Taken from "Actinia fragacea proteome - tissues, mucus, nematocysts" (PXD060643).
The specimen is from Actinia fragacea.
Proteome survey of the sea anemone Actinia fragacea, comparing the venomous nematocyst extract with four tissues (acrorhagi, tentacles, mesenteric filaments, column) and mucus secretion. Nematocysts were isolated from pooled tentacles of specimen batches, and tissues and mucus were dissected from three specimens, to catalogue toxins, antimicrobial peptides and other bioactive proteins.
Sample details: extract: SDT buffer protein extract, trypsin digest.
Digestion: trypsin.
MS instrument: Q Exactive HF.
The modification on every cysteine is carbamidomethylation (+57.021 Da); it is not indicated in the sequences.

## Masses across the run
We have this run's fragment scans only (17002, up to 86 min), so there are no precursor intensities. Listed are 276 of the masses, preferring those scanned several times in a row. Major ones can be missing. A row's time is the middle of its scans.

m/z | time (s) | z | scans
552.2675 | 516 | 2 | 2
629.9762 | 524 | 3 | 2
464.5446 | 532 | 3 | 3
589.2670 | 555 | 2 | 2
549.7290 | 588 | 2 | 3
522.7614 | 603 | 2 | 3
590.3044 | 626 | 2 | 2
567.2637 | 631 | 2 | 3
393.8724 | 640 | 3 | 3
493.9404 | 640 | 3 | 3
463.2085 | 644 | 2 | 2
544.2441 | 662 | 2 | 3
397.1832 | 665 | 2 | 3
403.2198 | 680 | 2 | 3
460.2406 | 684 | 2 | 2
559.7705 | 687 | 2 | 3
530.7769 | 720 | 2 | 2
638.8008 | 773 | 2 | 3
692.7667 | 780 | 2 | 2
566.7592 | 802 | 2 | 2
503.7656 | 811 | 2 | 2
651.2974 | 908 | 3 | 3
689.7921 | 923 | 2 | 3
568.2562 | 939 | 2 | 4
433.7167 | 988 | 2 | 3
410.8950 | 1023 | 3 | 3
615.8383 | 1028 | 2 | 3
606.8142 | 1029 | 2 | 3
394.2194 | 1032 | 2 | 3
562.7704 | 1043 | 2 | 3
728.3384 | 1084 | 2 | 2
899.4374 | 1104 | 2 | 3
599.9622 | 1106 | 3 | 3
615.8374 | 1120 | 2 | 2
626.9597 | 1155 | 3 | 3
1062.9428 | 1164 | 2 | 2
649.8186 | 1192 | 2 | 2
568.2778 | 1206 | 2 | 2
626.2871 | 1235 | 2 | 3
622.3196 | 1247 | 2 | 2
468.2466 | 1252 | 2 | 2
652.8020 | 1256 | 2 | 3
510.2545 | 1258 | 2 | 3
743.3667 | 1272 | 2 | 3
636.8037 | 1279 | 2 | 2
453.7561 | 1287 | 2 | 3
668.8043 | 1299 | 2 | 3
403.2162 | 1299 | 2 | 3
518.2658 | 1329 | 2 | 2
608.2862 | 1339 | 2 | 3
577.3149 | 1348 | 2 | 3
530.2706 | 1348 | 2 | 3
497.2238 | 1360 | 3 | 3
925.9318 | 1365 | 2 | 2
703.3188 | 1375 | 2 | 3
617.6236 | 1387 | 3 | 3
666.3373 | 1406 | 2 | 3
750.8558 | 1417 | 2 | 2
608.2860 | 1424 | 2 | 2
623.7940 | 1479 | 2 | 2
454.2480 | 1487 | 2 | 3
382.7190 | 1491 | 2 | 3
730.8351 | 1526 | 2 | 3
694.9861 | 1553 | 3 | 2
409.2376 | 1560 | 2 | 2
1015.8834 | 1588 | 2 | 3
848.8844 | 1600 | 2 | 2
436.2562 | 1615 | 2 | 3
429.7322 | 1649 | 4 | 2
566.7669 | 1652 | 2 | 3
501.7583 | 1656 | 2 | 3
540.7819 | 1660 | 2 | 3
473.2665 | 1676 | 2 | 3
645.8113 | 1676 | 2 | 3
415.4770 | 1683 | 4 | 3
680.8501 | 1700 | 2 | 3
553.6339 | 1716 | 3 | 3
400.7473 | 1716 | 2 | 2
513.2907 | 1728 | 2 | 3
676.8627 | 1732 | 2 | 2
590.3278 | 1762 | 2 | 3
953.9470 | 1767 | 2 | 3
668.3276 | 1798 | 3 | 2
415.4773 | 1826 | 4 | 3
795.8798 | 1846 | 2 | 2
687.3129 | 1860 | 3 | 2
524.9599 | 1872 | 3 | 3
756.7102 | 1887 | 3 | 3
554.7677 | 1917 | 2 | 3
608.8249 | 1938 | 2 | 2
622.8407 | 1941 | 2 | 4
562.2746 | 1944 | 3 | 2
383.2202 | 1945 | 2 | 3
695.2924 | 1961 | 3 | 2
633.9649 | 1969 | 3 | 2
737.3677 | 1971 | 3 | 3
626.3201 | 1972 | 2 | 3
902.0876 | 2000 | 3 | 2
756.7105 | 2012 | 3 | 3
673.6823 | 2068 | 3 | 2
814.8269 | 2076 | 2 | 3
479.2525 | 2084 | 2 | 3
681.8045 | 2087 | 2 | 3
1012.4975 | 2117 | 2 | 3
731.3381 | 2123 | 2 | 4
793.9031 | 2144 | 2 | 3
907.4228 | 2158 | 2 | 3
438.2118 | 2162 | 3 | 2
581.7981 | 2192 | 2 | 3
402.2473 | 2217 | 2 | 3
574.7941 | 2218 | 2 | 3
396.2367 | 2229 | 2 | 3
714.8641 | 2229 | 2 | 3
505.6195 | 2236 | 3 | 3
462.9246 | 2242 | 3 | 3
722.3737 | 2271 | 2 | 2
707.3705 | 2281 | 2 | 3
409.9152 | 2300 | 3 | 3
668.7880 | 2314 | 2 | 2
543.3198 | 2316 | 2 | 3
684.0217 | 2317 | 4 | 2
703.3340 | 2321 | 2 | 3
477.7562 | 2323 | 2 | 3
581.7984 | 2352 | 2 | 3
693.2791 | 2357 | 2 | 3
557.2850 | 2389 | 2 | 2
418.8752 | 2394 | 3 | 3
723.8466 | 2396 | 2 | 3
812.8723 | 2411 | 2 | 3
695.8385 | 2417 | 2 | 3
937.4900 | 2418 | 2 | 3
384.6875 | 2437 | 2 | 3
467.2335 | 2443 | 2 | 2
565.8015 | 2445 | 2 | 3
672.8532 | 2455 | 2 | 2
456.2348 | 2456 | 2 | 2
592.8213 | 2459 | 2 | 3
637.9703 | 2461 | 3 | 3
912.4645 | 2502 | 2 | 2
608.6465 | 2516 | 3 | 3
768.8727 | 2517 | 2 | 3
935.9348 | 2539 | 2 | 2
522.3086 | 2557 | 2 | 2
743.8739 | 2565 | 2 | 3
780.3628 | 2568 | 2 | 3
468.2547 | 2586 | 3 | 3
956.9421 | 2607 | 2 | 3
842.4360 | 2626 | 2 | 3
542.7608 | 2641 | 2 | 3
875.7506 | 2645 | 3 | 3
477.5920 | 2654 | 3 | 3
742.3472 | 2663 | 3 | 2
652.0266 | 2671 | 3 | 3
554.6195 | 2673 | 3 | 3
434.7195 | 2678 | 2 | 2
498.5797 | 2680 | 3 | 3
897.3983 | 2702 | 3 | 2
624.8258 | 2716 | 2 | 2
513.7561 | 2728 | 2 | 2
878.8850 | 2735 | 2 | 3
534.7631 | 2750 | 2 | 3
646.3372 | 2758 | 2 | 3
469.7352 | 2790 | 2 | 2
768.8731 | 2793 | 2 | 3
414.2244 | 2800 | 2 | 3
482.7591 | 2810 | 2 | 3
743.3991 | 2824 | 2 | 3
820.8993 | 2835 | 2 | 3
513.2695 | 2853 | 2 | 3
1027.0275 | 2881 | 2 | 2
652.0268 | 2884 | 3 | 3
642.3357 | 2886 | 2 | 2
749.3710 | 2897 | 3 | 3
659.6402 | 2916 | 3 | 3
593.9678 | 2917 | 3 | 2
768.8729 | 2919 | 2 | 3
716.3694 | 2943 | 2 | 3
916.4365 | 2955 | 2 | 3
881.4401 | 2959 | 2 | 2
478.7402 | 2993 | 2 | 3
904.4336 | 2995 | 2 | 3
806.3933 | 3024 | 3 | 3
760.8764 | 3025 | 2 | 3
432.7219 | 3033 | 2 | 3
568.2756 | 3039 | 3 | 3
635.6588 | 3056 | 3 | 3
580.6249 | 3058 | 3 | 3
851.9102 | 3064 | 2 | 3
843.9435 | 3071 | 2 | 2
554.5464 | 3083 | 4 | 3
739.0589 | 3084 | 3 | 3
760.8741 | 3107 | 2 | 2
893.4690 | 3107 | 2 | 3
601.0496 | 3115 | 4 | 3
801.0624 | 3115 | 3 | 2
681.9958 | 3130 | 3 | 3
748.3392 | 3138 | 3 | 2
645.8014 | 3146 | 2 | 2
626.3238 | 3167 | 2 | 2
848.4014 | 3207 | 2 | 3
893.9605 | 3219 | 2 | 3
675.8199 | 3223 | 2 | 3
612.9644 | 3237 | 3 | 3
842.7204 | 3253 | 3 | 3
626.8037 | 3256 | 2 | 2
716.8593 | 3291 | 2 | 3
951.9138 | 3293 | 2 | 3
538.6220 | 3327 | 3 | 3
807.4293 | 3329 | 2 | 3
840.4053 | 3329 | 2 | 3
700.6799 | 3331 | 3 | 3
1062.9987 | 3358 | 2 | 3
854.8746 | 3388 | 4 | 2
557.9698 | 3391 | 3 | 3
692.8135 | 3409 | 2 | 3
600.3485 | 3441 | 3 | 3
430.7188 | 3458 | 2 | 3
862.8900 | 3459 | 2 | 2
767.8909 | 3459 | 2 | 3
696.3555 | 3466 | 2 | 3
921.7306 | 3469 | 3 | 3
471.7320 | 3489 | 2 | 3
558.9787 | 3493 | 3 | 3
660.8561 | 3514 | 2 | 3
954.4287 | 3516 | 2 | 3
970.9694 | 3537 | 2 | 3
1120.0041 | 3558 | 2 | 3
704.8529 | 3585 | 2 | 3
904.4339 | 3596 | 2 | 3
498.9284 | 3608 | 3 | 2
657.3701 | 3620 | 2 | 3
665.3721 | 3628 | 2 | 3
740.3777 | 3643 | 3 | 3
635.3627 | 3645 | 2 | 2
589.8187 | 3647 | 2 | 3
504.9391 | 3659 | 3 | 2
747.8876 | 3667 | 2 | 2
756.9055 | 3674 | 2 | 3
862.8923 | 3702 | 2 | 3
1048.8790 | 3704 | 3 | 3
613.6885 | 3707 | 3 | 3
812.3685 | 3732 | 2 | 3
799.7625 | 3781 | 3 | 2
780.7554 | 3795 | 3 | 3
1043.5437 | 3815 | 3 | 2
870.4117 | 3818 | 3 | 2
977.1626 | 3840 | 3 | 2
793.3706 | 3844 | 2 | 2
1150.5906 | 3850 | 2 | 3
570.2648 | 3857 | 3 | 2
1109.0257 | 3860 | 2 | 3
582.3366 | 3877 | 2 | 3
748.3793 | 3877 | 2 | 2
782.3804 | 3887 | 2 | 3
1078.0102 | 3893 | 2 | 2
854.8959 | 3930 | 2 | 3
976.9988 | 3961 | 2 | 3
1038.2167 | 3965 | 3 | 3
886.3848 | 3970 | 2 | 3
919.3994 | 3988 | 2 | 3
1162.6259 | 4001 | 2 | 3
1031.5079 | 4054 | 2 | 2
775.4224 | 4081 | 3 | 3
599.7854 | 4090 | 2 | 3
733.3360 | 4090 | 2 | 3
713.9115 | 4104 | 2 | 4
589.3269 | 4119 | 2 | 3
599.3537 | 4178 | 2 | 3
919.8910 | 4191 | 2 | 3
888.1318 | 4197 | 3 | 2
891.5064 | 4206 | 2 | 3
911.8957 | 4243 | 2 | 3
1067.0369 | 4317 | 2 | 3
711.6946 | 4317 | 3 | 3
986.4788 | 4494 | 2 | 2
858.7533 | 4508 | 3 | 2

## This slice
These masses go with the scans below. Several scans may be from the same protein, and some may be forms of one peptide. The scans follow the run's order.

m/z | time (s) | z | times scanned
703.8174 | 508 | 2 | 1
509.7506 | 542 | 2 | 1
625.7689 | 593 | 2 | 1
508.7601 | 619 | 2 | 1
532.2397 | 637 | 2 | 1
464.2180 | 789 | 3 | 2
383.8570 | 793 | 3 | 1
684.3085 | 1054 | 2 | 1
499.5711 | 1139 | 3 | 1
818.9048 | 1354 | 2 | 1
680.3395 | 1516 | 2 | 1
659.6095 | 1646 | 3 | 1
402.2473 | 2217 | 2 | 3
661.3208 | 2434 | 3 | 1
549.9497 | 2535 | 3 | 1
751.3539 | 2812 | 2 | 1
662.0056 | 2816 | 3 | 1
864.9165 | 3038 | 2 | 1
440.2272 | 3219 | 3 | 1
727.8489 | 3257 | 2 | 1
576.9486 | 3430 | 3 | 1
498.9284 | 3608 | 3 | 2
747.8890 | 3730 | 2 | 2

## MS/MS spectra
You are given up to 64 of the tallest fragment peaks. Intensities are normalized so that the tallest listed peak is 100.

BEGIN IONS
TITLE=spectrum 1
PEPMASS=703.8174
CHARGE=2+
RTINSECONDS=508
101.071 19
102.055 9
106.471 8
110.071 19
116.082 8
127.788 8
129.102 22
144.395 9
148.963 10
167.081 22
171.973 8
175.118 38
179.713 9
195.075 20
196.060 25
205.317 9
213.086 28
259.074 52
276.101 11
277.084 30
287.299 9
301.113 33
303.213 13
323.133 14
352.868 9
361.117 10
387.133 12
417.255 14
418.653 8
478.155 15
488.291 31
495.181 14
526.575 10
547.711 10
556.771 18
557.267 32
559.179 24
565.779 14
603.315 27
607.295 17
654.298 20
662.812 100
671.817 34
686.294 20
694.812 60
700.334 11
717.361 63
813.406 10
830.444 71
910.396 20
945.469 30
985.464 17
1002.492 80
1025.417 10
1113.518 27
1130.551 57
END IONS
Top candidate: EM[+15.9949]QGDLNDANKR - 0.99
Source protein: Major antigen-like (LOC116302485, A0A6P8ILG1, Actinia tenebrosa)
Peak labels:
ion	m/z
imm. Q	101.071
a1	102.055
y1	175.118
b2-CH4SO	213.086
b2-H2O	259.074
int. M[+15.9949]Q	276.101
b2	277.084
int. QGD	301.113
y2	303.213
b3-H2O	387.133
y3	417.255
y4	488.291
y10-H2O 2+	556.771
y10-NH3 2+	557.267
b5-H2O	559.179
y10 2+	565.779
y5	603.315
parent-CH4SO 2+	671.817
parent-H2O 2+	694.812
y6-NH3	700.334
y6	717.361
y7	830.444
y8	945.469
y9-NH3	985.464
y9	1002.492
y10-NH3	1113.518
y10	1130.551

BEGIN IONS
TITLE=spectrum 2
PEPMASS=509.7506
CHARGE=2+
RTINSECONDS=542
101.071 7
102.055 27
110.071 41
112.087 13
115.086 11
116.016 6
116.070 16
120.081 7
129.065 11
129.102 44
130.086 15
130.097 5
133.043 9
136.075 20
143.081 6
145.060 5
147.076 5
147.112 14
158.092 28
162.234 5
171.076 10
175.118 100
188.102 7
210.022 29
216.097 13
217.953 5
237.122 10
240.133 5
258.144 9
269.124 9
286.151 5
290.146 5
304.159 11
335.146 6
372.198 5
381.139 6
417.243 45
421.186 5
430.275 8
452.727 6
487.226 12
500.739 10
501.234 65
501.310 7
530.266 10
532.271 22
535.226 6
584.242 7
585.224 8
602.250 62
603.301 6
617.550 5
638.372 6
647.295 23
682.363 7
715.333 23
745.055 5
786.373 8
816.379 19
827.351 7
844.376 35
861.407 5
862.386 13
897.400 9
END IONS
Top candidate: NTRDDLER - 0.99
Source protein: Major antigen-like (LOC116302485, A0A6P8ILG1, Actinia tenebrosa)
Peak labels:
ion	m/z
imm. E	102.055
imm. R-NH3	112.087
y1-NH3	158.092
y1	175.118
a2	188.102
b2	216.097
y2-H2O	286.151
y2	304.159
b3	372.198
y3	417.243
y7 2+	452.727
b4	487.226
parent-H2O 2+	500.739
parent-NH3 2+	501.234
y4	532.271
b5-H2O	584.242
b5-NH3	585.224
b5	602.250
y5	647.295
b6	715.333
y6-NH3	786.373
a7	816.379
b7-NH3	827.351
b7	844.376

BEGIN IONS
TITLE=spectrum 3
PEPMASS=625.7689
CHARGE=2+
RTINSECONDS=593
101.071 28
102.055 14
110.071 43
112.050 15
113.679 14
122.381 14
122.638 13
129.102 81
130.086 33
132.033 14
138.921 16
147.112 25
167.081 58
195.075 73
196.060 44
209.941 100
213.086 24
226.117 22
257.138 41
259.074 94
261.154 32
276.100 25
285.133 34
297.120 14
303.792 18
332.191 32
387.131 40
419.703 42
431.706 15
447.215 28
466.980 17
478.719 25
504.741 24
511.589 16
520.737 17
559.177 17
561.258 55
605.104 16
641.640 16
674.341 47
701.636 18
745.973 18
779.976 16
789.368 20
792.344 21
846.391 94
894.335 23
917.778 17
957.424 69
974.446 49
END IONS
Against scan 1, the neutral mass is about 156.10 Da lighter. Shifted by that mass: scan 1's y2 to 147.112 (y1 here), y3 to 261.154 (y2 here), y4 to 332.191 (y3 here), y5 to 447.215 (y4 here), y6 to 561.258 (y5 here).
Top candidate: EM[+15.9949]QGDLNDANK - 0.99
Source protein: Major antigen-like (LOC116302485, A0A6P8ILG1, Actinia tenebrosa)
Peak labels:
ion	m/z
imm. Q	101.071
a1	102.055
y1-H2O	129.102
y1-NH3	130.086
y1	147.112
b2-CH4SO	213.086
b2-H2O	259.074
y2	261.154
int. M[+15.9949]Q	276.100
y3	332.191
b3-H2O	387.131
y4	447.215
y9-H2O 2+	478.719
b5-H2O	559.177
y5	561.258
y6	674.341
y7	789.368
y8	846.391
y9-NH3	957.424
y9	974.446

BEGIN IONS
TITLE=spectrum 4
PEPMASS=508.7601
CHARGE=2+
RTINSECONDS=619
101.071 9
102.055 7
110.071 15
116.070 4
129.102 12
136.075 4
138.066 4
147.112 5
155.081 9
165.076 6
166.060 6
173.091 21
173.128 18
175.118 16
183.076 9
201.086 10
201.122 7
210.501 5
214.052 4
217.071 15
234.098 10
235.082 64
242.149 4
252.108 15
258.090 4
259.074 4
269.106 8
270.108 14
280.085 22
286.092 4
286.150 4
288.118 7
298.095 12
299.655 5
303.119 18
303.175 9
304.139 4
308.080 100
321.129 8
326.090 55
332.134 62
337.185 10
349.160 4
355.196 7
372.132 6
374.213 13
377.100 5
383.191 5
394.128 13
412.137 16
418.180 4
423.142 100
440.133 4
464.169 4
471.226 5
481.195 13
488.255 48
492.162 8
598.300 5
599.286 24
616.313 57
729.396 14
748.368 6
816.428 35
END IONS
Top candidate: EASLQNAQR - 0.99
Source protein: Major antigen-like (LOC116302485, A0A6P8ILG1, Actinia tenebrosa)
Peak labels:
ion	m/z
imm. Q	101.071
a1	102.055
a2	173.091
y1	175.118
b2-H2O	183.076
b2	201.086
b3-H2O	270.108
y2-NH3	286.150
b3	288.118
y2	303.175
y3	374.213
b4-H2O	383.191
y4-NH3	471.226
y4	488.255
y5-NH3	599.286
y5	616.313
y6	729.396
y7	816.428

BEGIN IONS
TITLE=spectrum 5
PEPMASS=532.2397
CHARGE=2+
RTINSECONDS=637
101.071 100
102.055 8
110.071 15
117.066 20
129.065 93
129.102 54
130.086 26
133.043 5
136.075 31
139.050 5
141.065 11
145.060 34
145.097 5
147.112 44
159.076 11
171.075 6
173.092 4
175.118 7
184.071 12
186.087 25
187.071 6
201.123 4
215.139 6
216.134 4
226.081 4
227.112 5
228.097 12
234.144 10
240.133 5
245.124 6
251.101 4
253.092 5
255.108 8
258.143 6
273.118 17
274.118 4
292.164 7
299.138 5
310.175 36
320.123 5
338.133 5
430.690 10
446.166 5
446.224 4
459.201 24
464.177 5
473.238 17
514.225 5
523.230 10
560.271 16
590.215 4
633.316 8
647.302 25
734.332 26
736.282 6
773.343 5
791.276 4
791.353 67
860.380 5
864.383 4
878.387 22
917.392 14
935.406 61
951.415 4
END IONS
Top candidate: GAGSGSSSYYK - 0.99
Source protein: Major antigen-like (LOC116302485, A0A6P8ILG1, Actinia tenebrosa)
Peak labels:
ion	m/z
a2	101.071
int. GS-CO	117.066
b2	129.065
y1-H2O	129.102
y1-NH3	130.086
imm. Y	136.075
int. GS	145.060
y1	147.112
b3	186.087
a4	245.124
int. SY	251.101
b4-H2O	255.108
b4	273.118
y2-H2O	292.164
y2	310.175
int. SSY-H2O	320.123
int. SSY	338.133
y8-H2O 2+	430.690
y9-H2O 2+	459.201
y3	473.238
parent-H2O 2+	523.230
y4	560.271
y5	647.302
y6	734.332
b9-H2O	736.282
y7-H2O	773.343
y7	791.353
y8-H2O	860.380
y8	878.387
y9-H2O	917.392
y9	935.406

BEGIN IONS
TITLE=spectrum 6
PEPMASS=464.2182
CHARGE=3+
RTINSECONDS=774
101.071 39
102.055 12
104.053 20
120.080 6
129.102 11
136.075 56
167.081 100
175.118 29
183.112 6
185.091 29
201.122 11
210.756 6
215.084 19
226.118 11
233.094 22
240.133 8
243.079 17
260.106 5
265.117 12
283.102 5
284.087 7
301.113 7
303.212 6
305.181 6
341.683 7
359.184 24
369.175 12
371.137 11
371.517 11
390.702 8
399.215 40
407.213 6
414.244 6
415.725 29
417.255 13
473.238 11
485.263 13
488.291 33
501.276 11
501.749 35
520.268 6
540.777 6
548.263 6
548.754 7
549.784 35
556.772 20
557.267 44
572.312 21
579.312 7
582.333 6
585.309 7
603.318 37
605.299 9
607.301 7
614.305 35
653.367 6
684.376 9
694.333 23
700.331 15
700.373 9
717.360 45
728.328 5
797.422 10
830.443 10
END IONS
Compared with scan 1, this peptide measures about 15.99 Da lighter. Recurring here: that scan's y1, y2, y3, y4, y5, y6 and y7.
Top candidate: EMQGDLNDANKR - 0.99
Source protein: Major antigen-like (LOC116302485, A0A6P8ILG1, Actinia tenebrosa)
Peak labels:
ion	m/z
imm. Q	101.071
a1	102.055
imm. M	104.053
y1	175.118
a2	233.094
b2-H2O	243.079
int. MQ	260.106
int. QGD	301.113
y2	303.212
y6 2+	359.184
b3-H2O	371.137
y7-NH3 2+	407.213
y7 2+	415.725
y3	417.255
y8 2+	473.238
y4	488.291
y9 2+	501.749
y10-H2O 2+	556.772
y10-NH3 2+	557.267
y5-H2O	585.309
y5	603.318
y6-NH3	700.331
y6	717.360
y7	830.443
Probable co-eluting peptide: EKEPLVSSTNTGK, 3+, precursor 463.91. Ions: y3 305.181, y5 520.268, y6 607.301, y7 694.333

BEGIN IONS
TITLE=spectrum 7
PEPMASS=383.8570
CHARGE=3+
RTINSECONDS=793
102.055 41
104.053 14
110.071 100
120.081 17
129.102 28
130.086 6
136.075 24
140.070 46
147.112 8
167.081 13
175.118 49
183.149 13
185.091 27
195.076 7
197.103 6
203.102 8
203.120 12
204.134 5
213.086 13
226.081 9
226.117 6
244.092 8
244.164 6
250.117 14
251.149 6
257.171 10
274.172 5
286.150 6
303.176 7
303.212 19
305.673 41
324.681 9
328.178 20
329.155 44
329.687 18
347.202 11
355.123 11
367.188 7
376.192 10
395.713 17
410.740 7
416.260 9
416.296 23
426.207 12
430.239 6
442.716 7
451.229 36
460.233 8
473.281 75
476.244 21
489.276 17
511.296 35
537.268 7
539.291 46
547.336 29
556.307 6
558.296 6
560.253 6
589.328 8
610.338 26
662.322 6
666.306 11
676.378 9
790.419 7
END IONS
Top candidate: ETENEMLKR - 0.99
Source protein: Major antigen-like (LOC116302485, A0A6P8ILG1, Actinia tenebrosa)
Peak labels:
ion	m/z
a1	102.055
imm. M	104.053
y1	175.118
a2	203.102
b2-H2O	213.086
y4 2+	274.172
y2	303.212
y5-H2O 2+	329.687
y6 2+	395.713
y3	416.296
y7-H2O 2+	451.229
y7 2+	460.233
y4	547.336
y5	676.378
y6	790.419
Probable co-eluting peptide: DGHLHIEATR, 3+, precursor 383.53. Ions: y3 347.202, y4 476.244, b5 560.253, y5 589.328

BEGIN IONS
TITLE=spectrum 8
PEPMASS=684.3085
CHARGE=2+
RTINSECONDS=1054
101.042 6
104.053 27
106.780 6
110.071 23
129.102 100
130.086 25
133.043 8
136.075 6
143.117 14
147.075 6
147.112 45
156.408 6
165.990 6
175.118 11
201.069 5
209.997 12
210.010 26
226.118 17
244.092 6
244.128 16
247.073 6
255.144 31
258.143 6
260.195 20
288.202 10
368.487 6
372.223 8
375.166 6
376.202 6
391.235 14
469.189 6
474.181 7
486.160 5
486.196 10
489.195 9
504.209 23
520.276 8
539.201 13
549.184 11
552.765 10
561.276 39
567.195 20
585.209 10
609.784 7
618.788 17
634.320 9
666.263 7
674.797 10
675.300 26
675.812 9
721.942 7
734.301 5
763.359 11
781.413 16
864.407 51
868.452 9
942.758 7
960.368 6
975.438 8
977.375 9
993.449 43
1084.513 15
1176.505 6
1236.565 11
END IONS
Top candidate: MDKETENEMLK - 0.90
Source protein: Major antigen-like (LOC116302485, A0A6P8ILG1, Actinia tenebrosa)
Peak labels:
ion	m/z
imm. M	104.053
y1-H2O	129.102
y1-NH3	130.086
y1	147.112
int. EN	244.092
int. DK	244.128
b2	247.073
int. KE	258.143
y2	260.195
b3	375.166
y3	391.235
int. ETEN	474.181
b4-H2O	486.196
b8 2+	489.195
b4	504.209
y4	520.276
y9-NH3 2+	552.765
y9 2+	561.276
y10-H2O 2+	609.784
y10 2+	618.788
y5	634.320
parent-H2O 2+	675.300
b6	734.301
y6	763.359
y7	864.407
y8-H2O	975.438
b8	977.375
y8	993.449
y10	1236.565

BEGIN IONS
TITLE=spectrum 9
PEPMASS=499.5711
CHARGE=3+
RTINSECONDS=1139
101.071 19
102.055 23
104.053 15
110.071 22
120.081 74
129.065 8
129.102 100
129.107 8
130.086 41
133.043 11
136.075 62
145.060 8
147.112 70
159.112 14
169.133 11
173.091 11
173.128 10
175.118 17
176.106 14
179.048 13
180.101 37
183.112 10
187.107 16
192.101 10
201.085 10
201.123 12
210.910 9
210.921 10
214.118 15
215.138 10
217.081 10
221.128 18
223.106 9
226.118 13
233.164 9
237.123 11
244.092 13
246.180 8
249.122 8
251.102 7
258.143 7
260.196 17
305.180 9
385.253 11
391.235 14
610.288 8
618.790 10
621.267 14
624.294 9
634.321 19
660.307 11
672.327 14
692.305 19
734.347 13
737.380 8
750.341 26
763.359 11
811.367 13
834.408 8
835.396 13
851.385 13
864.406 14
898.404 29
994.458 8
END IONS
Compared with scan 8, the neutral mass is about 129.09 Da heavier. The peaks in common include scan 8's y1, y2, y3, y5, y6, y7 and y10 2+.
Top candidate: LM[+15.9949]DKETENEMLK - 0.99
Source protein: Major antigen-like (LOC116302485, A0A6P8ILG1, Actinia tenebrosa)
Peak labels:
ion	m/z
imm. E	102.055
imm. M	104.053
y1-H2O	129.102
y1-NH3	130.086
y1	147.112
y2	260.196
y3	391.235
y10 2+	618.790
y5	634.321
y11-CH4SO 2+	660.307
y11 2+	692.305
y6	763.359
y7	864.406

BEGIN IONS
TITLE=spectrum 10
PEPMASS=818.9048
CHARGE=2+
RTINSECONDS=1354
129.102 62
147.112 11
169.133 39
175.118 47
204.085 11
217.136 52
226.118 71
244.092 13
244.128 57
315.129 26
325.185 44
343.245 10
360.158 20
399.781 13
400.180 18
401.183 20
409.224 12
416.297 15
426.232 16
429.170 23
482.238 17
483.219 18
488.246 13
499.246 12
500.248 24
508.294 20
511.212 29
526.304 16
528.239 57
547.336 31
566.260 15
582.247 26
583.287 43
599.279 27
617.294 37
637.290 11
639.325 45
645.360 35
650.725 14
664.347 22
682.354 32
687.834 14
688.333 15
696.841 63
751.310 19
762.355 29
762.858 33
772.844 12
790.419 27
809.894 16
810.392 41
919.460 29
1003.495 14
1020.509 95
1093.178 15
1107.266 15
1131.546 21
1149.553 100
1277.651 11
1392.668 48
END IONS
Relative to scan 7, the neutral mass is about 487.25 Da heavier. Shared peaks include that scan's y1, y3, y4 and y6. Shifted by that mass, divided by the ion's charge: that scan's y6 2+ to 639.325 (y10 2+ here).
Top candidate: LMDKETENEMLKR - 0.99
Source protein: Major antigen-like (LOC116302485, A0A6P8ILG1, Actinia tenebrosa)
Peak labels:
ion	m/z
y1	175.118
a2	217.136
int. EN	244.092
int. DK	244.128
b3	360.158
y3	416.297
b4	488.246
y4	547.336
b5-H2O	599.279
b5	617.294
y10 2+	639.325
y11-H2O 2+	687.834
y11-NH3 2+	688.333
y11 2+	696.841
y12 2+	762.355
y12 2+ isotope	762.858
y6	790.419
parent-H2O 2+	809.894
parent-NH3 2+	810.392
y7	919.460
y8-NH3	1003.495
y8	1020.509
y9-H2O	1131.546
y9	1149.553
y10	1277.651
y11	1392.668

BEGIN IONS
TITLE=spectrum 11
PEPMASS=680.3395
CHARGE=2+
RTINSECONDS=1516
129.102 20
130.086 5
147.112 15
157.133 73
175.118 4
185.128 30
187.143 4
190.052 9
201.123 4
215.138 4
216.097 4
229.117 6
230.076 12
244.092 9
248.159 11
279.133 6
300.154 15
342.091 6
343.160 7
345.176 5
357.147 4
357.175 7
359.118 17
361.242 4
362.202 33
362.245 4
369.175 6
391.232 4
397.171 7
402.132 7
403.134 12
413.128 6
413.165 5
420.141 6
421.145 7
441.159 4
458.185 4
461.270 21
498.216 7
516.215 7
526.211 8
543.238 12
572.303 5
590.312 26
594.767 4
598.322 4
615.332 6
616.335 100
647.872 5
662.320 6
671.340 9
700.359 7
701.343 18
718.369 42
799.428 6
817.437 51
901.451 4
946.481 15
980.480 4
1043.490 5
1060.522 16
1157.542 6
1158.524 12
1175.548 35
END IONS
Top candidate: ALDNEVQEVNTK - 0.99
Source protein: Major antigen-like (LOC116302485, A0A6P8ILG1, Actinia tenebrosa)
Peak labels:
ion	m/z
y1-H2O	129.102
y1-NH3	130.086
y1	147.112
a2	157.133
b2	185.128
int. LD-CO	201.123
int. NT	216.097
int. LD	229.117
int. DN	230.076
int. NE	244.092
y2	248.159
b3	300.154
int. LDN	343.160
y3-NH3	345.176
int. EVQ	357.175
int. DNE	359.118
y3	362.202
b4-NH3	397.171
int. DNEV	458.185
y4	461.270
b5-NH3	526.211
b5	543.238
y5-H2O	572.303
y5	590.312
y6-H2O	700.359
y6-NH3	701.343
y6	718.369
y7-H2O	799.428
y7	817.437
y8	946.481
y9-NH3	1043.490
y9	1060.522
y10-H2O	1157.542
y10-NH3	1158.524
y10	1175.548

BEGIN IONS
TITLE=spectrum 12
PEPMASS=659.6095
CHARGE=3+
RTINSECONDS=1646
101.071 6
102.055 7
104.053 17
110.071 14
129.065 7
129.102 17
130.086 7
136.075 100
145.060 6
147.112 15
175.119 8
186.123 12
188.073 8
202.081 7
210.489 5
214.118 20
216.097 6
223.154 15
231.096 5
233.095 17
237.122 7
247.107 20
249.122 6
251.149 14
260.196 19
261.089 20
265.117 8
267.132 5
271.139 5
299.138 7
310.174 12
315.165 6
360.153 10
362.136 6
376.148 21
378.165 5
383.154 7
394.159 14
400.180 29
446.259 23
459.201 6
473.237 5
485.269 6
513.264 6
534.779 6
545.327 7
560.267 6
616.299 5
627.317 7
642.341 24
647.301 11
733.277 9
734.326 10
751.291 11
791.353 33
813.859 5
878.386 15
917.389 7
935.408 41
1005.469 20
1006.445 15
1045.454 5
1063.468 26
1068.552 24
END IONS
Compared with scan 5, this peptide measures about 913.34 Da heavier. The peaks in common include that scan's y2, y3, y4, y5, y6, y7, y8 and y9.
Top candidate: METSSTNYGAGSGSSSYYK - 0.99
Source protein: Major antigen-like (LOC116302485, A0A6P8ILG1, Actinia tenebrosa)
Peak labels:
ion	m/z
int. GA-CO	101.071
imm. E	102.055
imm. M	104.053
int. GA	129.065
y1-H2O	129.102
y1-NH3	130.086
imm. Y	136.075
int. GS	145.060
y1	147.112
int. GSG	202.081
int. TN	216.097
int. ET	231.096
a2	233.095
y3 2+	237.122
b2	261.089
y2	310.174
b3	362.136
y9-H2O 2+	459.201
y3	473.237
y4	560.267
y5	647.301
b7-H2O	733.277
y6	734.326
b7	751.291
y7	791.353
y8	878.386
y9-H2O	917.389
y9	935.408
y10	1006.445
y11-H2O	1045.454
y11	1063.468

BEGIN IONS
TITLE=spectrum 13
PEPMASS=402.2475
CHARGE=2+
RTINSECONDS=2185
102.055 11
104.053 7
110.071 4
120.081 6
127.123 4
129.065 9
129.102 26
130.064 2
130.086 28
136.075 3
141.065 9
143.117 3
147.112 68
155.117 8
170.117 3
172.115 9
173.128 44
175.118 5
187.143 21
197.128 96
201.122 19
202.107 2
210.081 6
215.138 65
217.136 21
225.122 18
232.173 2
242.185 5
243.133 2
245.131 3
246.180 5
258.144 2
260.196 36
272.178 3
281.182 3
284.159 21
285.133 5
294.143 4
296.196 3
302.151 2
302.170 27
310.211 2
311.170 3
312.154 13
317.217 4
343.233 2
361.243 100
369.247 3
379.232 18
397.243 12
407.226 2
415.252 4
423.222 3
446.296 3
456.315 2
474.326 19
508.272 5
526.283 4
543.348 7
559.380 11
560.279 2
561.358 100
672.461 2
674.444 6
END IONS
Top candidate: ELSITLK - 0.85; else ELSLTLK - 0.10
Source protein: Major antigen-like (LOC116302485, A0A6P8ILG1, Actinia tenebrosa)
Peak labels (top candidate):
ion	m/z
a1	102.055
y1-H2O	129.102
y1-NH3	130.086
y1	147.112
int. LS-CO	173.128
int. LS	201.122
a2	215.138
b2-H2O	225.122
y2-H2O	242.185
b2	243.133
y2	260.196
y5-H2O 2+	272.178
y5 2+	281.182
a3	302.170
b3-H2O	312.154
y3-H2O	343.233
y3	361.243
int. LSIT	415.252
y4-H2O	456.315
y4	474.326
b5-H2O	526.283
y5-H2O	543.348
y5	561.358
y6	674.444

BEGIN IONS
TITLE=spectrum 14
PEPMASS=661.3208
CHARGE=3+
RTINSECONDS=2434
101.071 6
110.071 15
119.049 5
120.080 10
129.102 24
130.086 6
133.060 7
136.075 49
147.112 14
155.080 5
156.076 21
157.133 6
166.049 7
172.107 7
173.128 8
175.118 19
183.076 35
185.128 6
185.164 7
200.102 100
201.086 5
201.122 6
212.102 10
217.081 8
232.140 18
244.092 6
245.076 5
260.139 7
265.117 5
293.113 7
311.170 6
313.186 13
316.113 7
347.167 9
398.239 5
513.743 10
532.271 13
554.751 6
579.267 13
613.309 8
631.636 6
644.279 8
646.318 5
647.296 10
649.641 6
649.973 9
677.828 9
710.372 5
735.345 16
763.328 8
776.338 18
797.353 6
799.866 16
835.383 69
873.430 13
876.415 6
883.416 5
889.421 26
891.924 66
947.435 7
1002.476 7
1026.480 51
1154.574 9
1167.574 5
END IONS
Top candidate: AQIAEDEAKHLEDEVER - 0.99
Source protein: Major antigen-like (LOC116302485, A0A6P8ILG1, Actinia tenebrosa)
Peak labels:
ion	m/z
imm. Q	101.071
imm. H	110.071
int. IA-CO	157.133
a2	172.107
y1	175.118
b2-NH3	183.076
int. IA	185.128
b2	200.102
int. AE	201.086
int. ED-CO	217.081
int. ED	245.076
b3	313.186
int. AED	316.113
y8 2+	513.743
y4	532.271
y10 2+	613.309
y5	647.296
y11 2+	677.828
y12 2+	735.345
y6	776.338
y13 2+	799.866
y14 2+	835.383
y15-NH3 2+	883.416
y7	889.421
y15 2+	891.924
y16-NH3 2+	947.435
y8	1026.480
y9	1154.574

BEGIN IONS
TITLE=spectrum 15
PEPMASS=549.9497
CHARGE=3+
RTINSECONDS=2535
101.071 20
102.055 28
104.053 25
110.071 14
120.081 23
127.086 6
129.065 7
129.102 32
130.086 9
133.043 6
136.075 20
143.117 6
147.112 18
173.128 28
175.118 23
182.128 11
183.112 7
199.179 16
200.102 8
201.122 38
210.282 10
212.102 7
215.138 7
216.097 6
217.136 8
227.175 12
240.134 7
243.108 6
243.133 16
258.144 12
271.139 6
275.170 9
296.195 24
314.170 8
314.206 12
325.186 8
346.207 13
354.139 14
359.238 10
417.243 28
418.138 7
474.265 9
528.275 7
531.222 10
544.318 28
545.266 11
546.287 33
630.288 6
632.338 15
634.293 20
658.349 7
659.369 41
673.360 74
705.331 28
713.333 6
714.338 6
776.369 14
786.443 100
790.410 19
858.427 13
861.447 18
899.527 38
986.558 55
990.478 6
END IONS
Top candidate: SKNTNLEAMLEAAQK - 0.99
Source protein: Major antigen-like (LOC116302485, A0A6P8ILG1, Actinia tenebrosa)
Peak labels:
ion	m/z
imm. Q	101.071
imm. E	102.055
imm. M	104.053
y1-H2O	129.102
y1-NH3	130.086
y1	147.112
y2-NH3	258.144
int. AAQ	271.139
y2	275.170
int. LEA	314.170
y3	346.207
y4	417.243
y5-H2O	528.275
b5	545.266
y5	546.287
b6	658.349
y6	659.369
y7	790.410
b8	858.427
y8	861.447
Probable co-eluting peptide: IGCEAVNQAACDLAR, 3+, precursor 549.92. Ions: y1 175.118, y3 359.238, y4 474.265, b5 531.222, b6 630.288, y5 634.293, y6 705.331, y7 776.369

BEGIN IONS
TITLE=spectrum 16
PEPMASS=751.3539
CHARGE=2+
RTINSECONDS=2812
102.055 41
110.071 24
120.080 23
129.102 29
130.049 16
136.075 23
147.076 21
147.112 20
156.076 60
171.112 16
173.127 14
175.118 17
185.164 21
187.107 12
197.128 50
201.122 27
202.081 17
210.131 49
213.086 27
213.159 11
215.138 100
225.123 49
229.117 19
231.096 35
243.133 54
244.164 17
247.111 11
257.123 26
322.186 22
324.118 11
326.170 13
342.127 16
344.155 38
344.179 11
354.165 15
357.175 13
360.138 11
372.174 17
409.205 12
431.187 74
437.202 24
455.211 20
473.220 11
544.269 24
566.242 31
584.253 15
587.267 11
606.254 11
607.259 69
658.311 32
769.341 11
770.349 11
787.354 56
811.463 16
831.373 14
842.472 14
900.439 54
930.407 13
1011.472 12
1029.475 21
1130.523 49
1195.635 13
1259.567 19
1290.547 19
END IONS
Top candidate: ELETEIENISSTH - 0.99
Source protein: Major antigen-like (LOC116302485, A0A6P8ILG1, Actinia tenebrosa)
Peak labels:
ion	m/z
a1	102.055
imm. H	110.071
y1	156.076
int. IS-CO	173.127
int. IS	201.122
int. ET-H2O	213.086
a2	215.138
b2-H2O	225.123
int. ET	231.096
b2	243.133
y2	257.123
int. ETE-H2O	342.127
y3	344.155
a3	344.179
b3-H2O	354.165
int. IEN	357.175
int. ETE	360.138
b3	372.174
y4	431.187
b4-H2O	455.211
b4	473.220
y5	544.269
b5-H2O	584.253
y6	658.311
y7-H2O	769.341
y7	787.354
y8	900.439
y9-H2O	1011.472
y9	1029.475
y10	1130.523
y11	1259.567

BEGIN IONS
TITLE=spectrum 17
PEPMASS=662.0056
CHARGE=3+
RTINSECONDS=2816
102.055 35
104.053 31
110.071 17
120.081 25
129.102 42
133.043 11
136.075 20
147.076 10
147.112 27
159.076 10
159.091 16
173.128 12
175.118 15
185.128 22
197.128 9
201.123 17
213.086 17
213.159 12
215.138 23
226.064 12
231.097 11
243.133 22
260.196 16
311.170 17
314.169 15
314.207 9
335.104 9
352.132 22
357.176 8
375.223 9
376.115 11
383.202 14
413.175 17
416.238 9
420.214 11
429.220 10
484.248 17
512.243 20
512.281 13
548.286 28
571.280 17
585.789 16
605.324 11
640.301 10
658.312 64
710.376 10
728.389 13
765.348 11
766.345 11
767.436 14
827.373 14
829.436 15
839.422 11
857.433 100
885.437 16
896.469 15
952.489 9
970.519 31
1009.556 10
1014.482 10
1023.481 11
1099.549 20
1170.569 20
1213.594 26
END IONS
Top candidate: VRELETEIENISSTHVQ - 0.99
Source protein: Major antigen-like (LOC116302485, A0A6P8ILG1, Actinia tenebrosa)
Peak labels:
ion	m/z
imm. E	102.055
imm. H	110.071
y1	147.076
int. IEN	357.176
y3	383.202
int. SSTH	413.175
b7-H2O 2+	420.214
b7 2+	429.220
y4	484.248
y5	571.280
y6-H2O	640.301
y6	658.312
b6-H2O	710.376
b6	728.389
a7	829.436
b7-H2O	839.422
b7	857.433
y8	885.437
b8	970.519
y9	1014.482
b9	1099.549
b10	1213.594

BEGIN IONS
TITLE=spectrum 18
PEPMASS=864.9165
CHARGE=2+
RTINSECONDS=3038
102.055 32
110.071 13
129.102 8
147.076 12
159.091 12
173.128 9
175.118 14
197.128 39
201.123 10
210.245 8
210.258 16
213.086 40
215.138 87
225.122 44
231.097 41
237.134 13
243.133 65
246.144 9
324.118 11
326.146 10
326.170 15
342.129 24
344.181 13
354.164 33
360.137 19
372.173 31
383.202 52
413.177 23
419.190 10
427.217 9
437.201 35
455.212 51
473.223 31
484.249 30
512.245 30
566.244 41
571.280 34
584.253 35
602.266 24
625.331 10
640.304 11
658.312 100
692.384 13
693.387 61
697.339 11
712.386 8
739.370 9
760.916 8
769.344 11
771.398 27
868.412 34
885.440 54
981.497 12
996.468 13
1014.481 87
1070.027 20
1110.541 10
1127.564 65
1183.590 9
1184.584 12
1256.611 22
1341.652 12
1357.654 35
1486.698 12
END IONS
Against scan 16, this peptide measures about 227.13 Da heavier. Recurring here: scan 16's b2, b3 and b4. Moved by the same mass: that scan's y1 to 383.202 (y3 here), y2 to 484.249 (y4 here), y3 to 571.280 (y5 here), y4 to 658.312 (y6 here), y5 to 771.398 (y7 here).
Top candidate: ELETEIENISSTHVQ - 0.99
Source protein: Major antigen-like (LOC116302485, A0A6P8ILG1, Actinia tenebrosa)
Peak labels:
ion	m/z
a1	102.055
imm. H	110.071
y1	147.076
int. IS-CO	173.128
int. IS	201.123
int. ET-H2O	213.086
a2	215.138
b2-H2O	225.122
int. ET	231.097
int. HV	237.134
b2	243.133
y2	246.144
int. STH	326.146
int. ETE-H2O	342.129
a3	344.181
b3-H2O	354.164
int. ETE	360.137
b3	372.173
y3	383.202
int. SSTH	413.177
b4-H2O	455.212
b4	473.223
y4	484.249
y5	571.280
b5-H2O	584.253
b5	602.266
y6-H2O	640.304
y6	658.312
b6-H2O	697.339
y7	771.398
y8-NH3	868.412
y8	885.440
y9-H2O	996.468
y9	1014.481
y10-NH3	1110.541
y10	1127.564
y11	1256.611
y12	1357.654
y13	1486.698

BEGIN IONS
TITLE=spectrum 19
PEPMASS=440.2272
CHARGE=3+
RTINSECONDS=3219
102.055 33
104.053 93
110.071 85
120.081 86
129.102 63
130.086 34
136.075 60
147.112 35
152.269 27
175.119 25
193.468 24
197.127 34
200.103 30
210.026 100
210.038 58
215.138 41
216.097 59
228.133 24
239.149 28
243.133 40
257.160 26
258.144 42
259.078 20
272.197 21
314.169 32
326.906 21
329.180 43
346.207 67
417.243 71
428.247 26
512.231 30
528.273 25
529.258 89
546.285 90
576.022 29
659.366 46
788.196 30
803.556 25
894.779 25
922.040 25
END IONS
Compared with scan 15, this peptide measures about 329.17 Da lighter. The peaks in common include that scan's y1, y3, y4, y5 and y6. Moved by the same mass: that scan's b5 to 216.097 (b2 here), b6 to 329.180 (b3 here), b8 to 529.258 (b5 here).
Top candidate: TNLEAMLEAAQK - 0.99
Source protein: Major antigen-like (LOC116302485, A0A6P8ILG1, Actinia tenebrosa)
Peak labels:
ion	m/z
imm. E	102.055
imm. M	104.053
y1-H2O	129.102
y1-NH3	130.086
y1	147.112
int. AQ	200.103
int. LE-CO	215.138
b2	216.097
int. NL	228.133
int. LE	243.133
y2-H2O	257.160
y2-NH3	258.144
int. LEA	314.169
b3	329.180
y3	346.207
y4	417.243
b5-NH3	512.231
y5-H2O	528.273
b5	529.258
y5	546.285
y6	659.366

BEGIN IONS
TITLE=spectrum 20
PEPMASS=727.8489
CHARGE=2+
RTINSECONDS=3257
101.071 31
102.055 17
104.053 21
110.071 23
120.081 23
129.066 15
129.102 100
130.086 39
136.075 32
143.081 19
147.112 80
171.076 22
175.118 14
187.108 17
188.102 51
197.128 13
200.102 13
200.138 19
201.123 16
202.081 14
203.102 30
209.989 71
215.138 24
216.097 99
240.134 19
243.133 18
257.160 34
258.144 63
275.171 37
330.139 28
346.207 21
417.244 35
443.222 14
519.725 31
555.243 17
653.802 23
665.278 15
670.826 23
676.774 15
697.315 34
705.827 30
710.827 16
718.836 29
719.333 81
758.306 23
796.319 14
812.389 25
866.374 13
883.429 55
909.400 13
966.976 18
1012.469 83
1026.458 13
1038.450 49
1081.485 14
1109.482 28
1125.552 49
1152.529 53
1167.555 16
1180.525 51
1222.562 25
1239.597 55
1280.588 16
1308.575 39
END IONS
Top candidate: not identified

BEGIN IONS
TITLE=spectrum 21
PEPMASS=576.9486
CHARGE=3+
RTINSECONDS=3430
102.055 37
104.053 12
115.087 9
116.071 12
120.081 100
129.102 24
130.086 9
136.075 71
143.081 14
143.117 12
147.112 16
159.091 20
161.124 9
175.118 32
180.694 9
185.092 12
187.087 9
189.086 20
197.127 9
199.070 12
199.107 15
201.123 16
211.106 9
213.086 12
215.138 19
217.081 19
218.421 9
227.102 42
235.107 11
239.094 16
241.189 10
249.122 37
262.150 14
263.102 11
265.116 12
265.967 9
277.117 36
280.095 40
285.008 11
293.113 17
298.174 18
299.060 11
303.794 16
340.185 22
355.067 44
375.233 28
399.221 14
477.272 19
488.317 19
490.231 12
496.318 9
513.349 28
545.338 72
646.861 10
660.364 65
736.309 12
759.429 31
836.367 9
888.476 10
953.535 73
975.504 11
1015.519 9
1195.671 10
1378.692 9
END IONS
Top candidate: STYESSVSEVDGLLSR - 0.99
Source protein: Major antigen-like (LOC116302485, A0A6P8ILG1, Actinia tenebrosa)
Peak labels:
ion	m/z
imm. E	102.055
imm. Y	136.075
y1	175.118
b2	189.086
y2	262.150
y3	375.233
int. DGLL	399.221
y4	488.317
y5	545.338
y6	660.364
b7-H2O	736.309
y7	759.429
y8	888.476
y9	975.504

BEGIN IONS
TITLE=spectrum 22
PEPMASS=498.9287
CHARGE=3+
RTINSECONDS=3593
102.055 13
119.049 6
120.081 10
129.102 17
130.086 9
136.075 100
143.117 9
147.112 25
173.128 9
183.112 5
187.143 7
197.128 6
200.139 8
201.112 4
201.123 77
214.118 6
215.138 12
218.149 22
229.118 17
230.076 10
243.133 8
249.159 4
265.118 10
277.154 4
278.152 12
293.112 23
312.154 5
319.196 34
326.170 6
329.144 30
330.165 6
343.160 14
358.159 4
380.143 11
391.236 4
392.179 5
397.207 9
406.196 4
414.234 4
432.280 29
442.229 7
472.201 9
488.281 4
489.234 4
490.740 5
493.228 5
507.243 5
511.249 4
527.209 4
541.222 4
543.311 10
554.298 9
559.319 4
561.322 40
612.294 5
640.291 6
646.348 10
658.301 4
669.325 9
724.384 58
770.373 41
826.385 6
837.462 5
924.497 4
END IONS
Top candidate: VNDLESLYEITAK - 0.99
Source protein: Major antigen-like (LOC116302485, A0A6P8ILG1, Actinia tenebrosa)
Peak labels:
ion	m/z
imm. E	102.055
y1-H2O	129.102
y1-NH3	130.086
imm. Y	136.075
y1	147.112
int. IT-CO	187.143
int. IT-H2O	197.128
y2-H2O	200.139
y2-NH3	201.123
b2	214.118
int. IT	215.138
y2	218.149
int. DL	229.118
int. ND	230.076
int. LE	243.133
int. LY-CO	249.159
int. YE-CO	265.118
int. LY	277.154
int. YE	293.112
int. LES-H2O	312.154
y3	319.196
b3	329.144
int. LES	330.165
int. NDL	343.160
int. DLE	358.159
int. LYE	406.196
a4	414.234
y4	432.280
b4	442.229
int. NDLE	472.201
int. ESLY	493.228
int. YEIT	507.243
y5-H2O	543.311
y5	561.322
b6-H2O	640.291
b6	658.301
y6	724.384
y7	837.462
y8	924.497

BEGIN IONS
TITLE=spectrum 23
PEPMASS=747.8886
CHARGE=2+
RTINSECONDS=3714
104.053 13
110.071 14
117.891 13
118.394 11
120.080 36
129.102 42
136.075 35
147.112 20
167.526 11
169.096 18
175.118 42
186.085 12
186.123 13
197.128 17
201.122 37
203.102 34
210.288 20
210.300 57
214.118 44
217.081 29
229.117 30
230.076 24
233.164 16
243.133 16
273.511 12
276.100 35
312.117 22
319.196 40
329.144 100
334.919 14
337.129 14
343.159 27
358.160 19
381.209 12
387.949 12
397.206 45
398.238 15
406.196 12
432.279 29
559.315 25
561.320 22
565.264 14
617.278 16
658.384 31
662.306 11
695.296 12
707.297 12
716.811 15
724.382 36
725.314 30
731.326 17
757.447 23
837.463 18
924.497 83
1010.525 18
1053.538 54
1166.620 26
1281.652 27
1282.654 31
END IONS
The same neutral mass as scan 22, in a different charge state, but 2 min later. Shared peaks include scan 22's b3, y1, y3, y4, y5, y6, y7 and y8.
Top candidate: VNDLESLYEITAK - 0.99
Source protein: Major antigen-like (LOC116302485, A0A6P8ILG1, Actinia tenebrosa)
Peak labels:
ion	m/z
y1-H2O	129.102
imm. Y	136.075
y1	147.112
a2	186.123
y2-NH3	201.122
b2	214.118
b3-NH3	312.117
y3	319.196
b3	329.144
int. NDL	343.159
int. DLE	358.160
int. LYE	406.196
y4	432.279
y5	561.320
y6	724.382
y7	837.463
y8	924.497
y9	1053.538
y10	1166.620
y11	1281.652
y11 isotope	1282.654

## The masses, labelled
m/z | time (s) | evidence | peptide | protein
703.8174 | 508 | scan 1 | EM[+15.9949]QGDLNDANKR | Major antigen-like (A0A6P8ILG1)
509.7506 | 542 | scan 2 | NTRDDLER | Major antigen-like (A0A6P8ILG1)
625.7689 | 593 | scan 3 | EM[+15.9949]QGDLNDANK | Major antigen-like (A0A6P8ILG1)
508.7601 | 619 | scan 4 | EASLQNAQR | Major antigen-like (A0A6P8ILG1)
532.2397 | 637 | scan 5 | GAGSGSSSYYK | Major antigen-like (A0A6P8ILG1)
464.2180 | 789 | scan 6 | EMQGDLNDANKR | Major antigen-like (A0A6P8ILG1)
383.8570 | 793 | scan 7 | ETENEMLKR | Major antigen-like (A0A6P8ILG1)
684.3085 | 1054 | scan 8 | MDKETENEMLK | Major antigen-like (A0A6P8ILG1)
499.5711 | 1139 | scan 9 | LM[+15.9949]DKETENEMLK | Major antigen-like (A0A6P8ILG1)
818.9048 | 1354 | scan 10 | LMDKETENEMLKR | Major antigen-like (A0A6P8ILG1)
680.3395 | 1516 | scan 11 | ALDNEVQEVNTK | Major antigen-like (A0A6P8ILG1)
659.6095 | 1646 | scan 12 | METSSTNYGAGSGSSSYYK | Major antigen-like (A0A6P8ILG1)
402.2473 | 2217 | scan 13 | ELSITLK | Major antigen-like (A0A6P8ILG1)
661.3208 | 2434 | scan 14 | AQIAEDEAKHLEDEVER | Major antigen-like (A0A6P8ILG1)
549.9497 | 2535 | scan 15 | SKNTNLEAMLEAAQK | Major antigen-like (A0A6P8ILG1)
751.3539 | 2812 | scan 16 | ELETEIENISSTH | Major antigen-like (A0A6P8ILG1)
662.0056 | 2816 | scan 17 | VRELETEIENISSTHVQ | Major antigen-like (A0A6P8ILG1)
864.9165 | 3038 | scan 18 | ELETEIENISSTHVQ | Major antigen-like (A0A6P8ILG1)
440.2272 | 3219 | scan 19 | TNLEAMLEAAQK | Major antigen-like (A0A6P8ILG1)
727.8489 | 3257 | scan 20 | unknown | -
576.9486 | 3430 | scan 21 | STYESSVSEVDGLLSR | Major antigen-like (A0A6P8ILG1)
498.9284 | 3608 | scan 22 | VNDLESLYEITAK | Major antigen-like (A0A6P8ILG1)
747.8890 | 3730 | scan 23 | VNDLESLYEITAK | Major antigen-like (A0A6P8ILG1)

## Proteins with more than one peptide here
- Scans 1, 2, 3, 4, 5, 6, 7, 8, 9, 10, 11, 12, 13, 14, 15, 16, 17, 18, 19, 21, 22 and 23: 20 peptides of Major antigen-like (LOC116302485, A0A6P8ILG1, Actinia tenebrosa). These scans cover residues 15-33, 129-141, 254-262, 382-388, 418-434, 437-452, 460-472, 500-507, 514-528, 595-606 and 616-644 of its 2835 residues.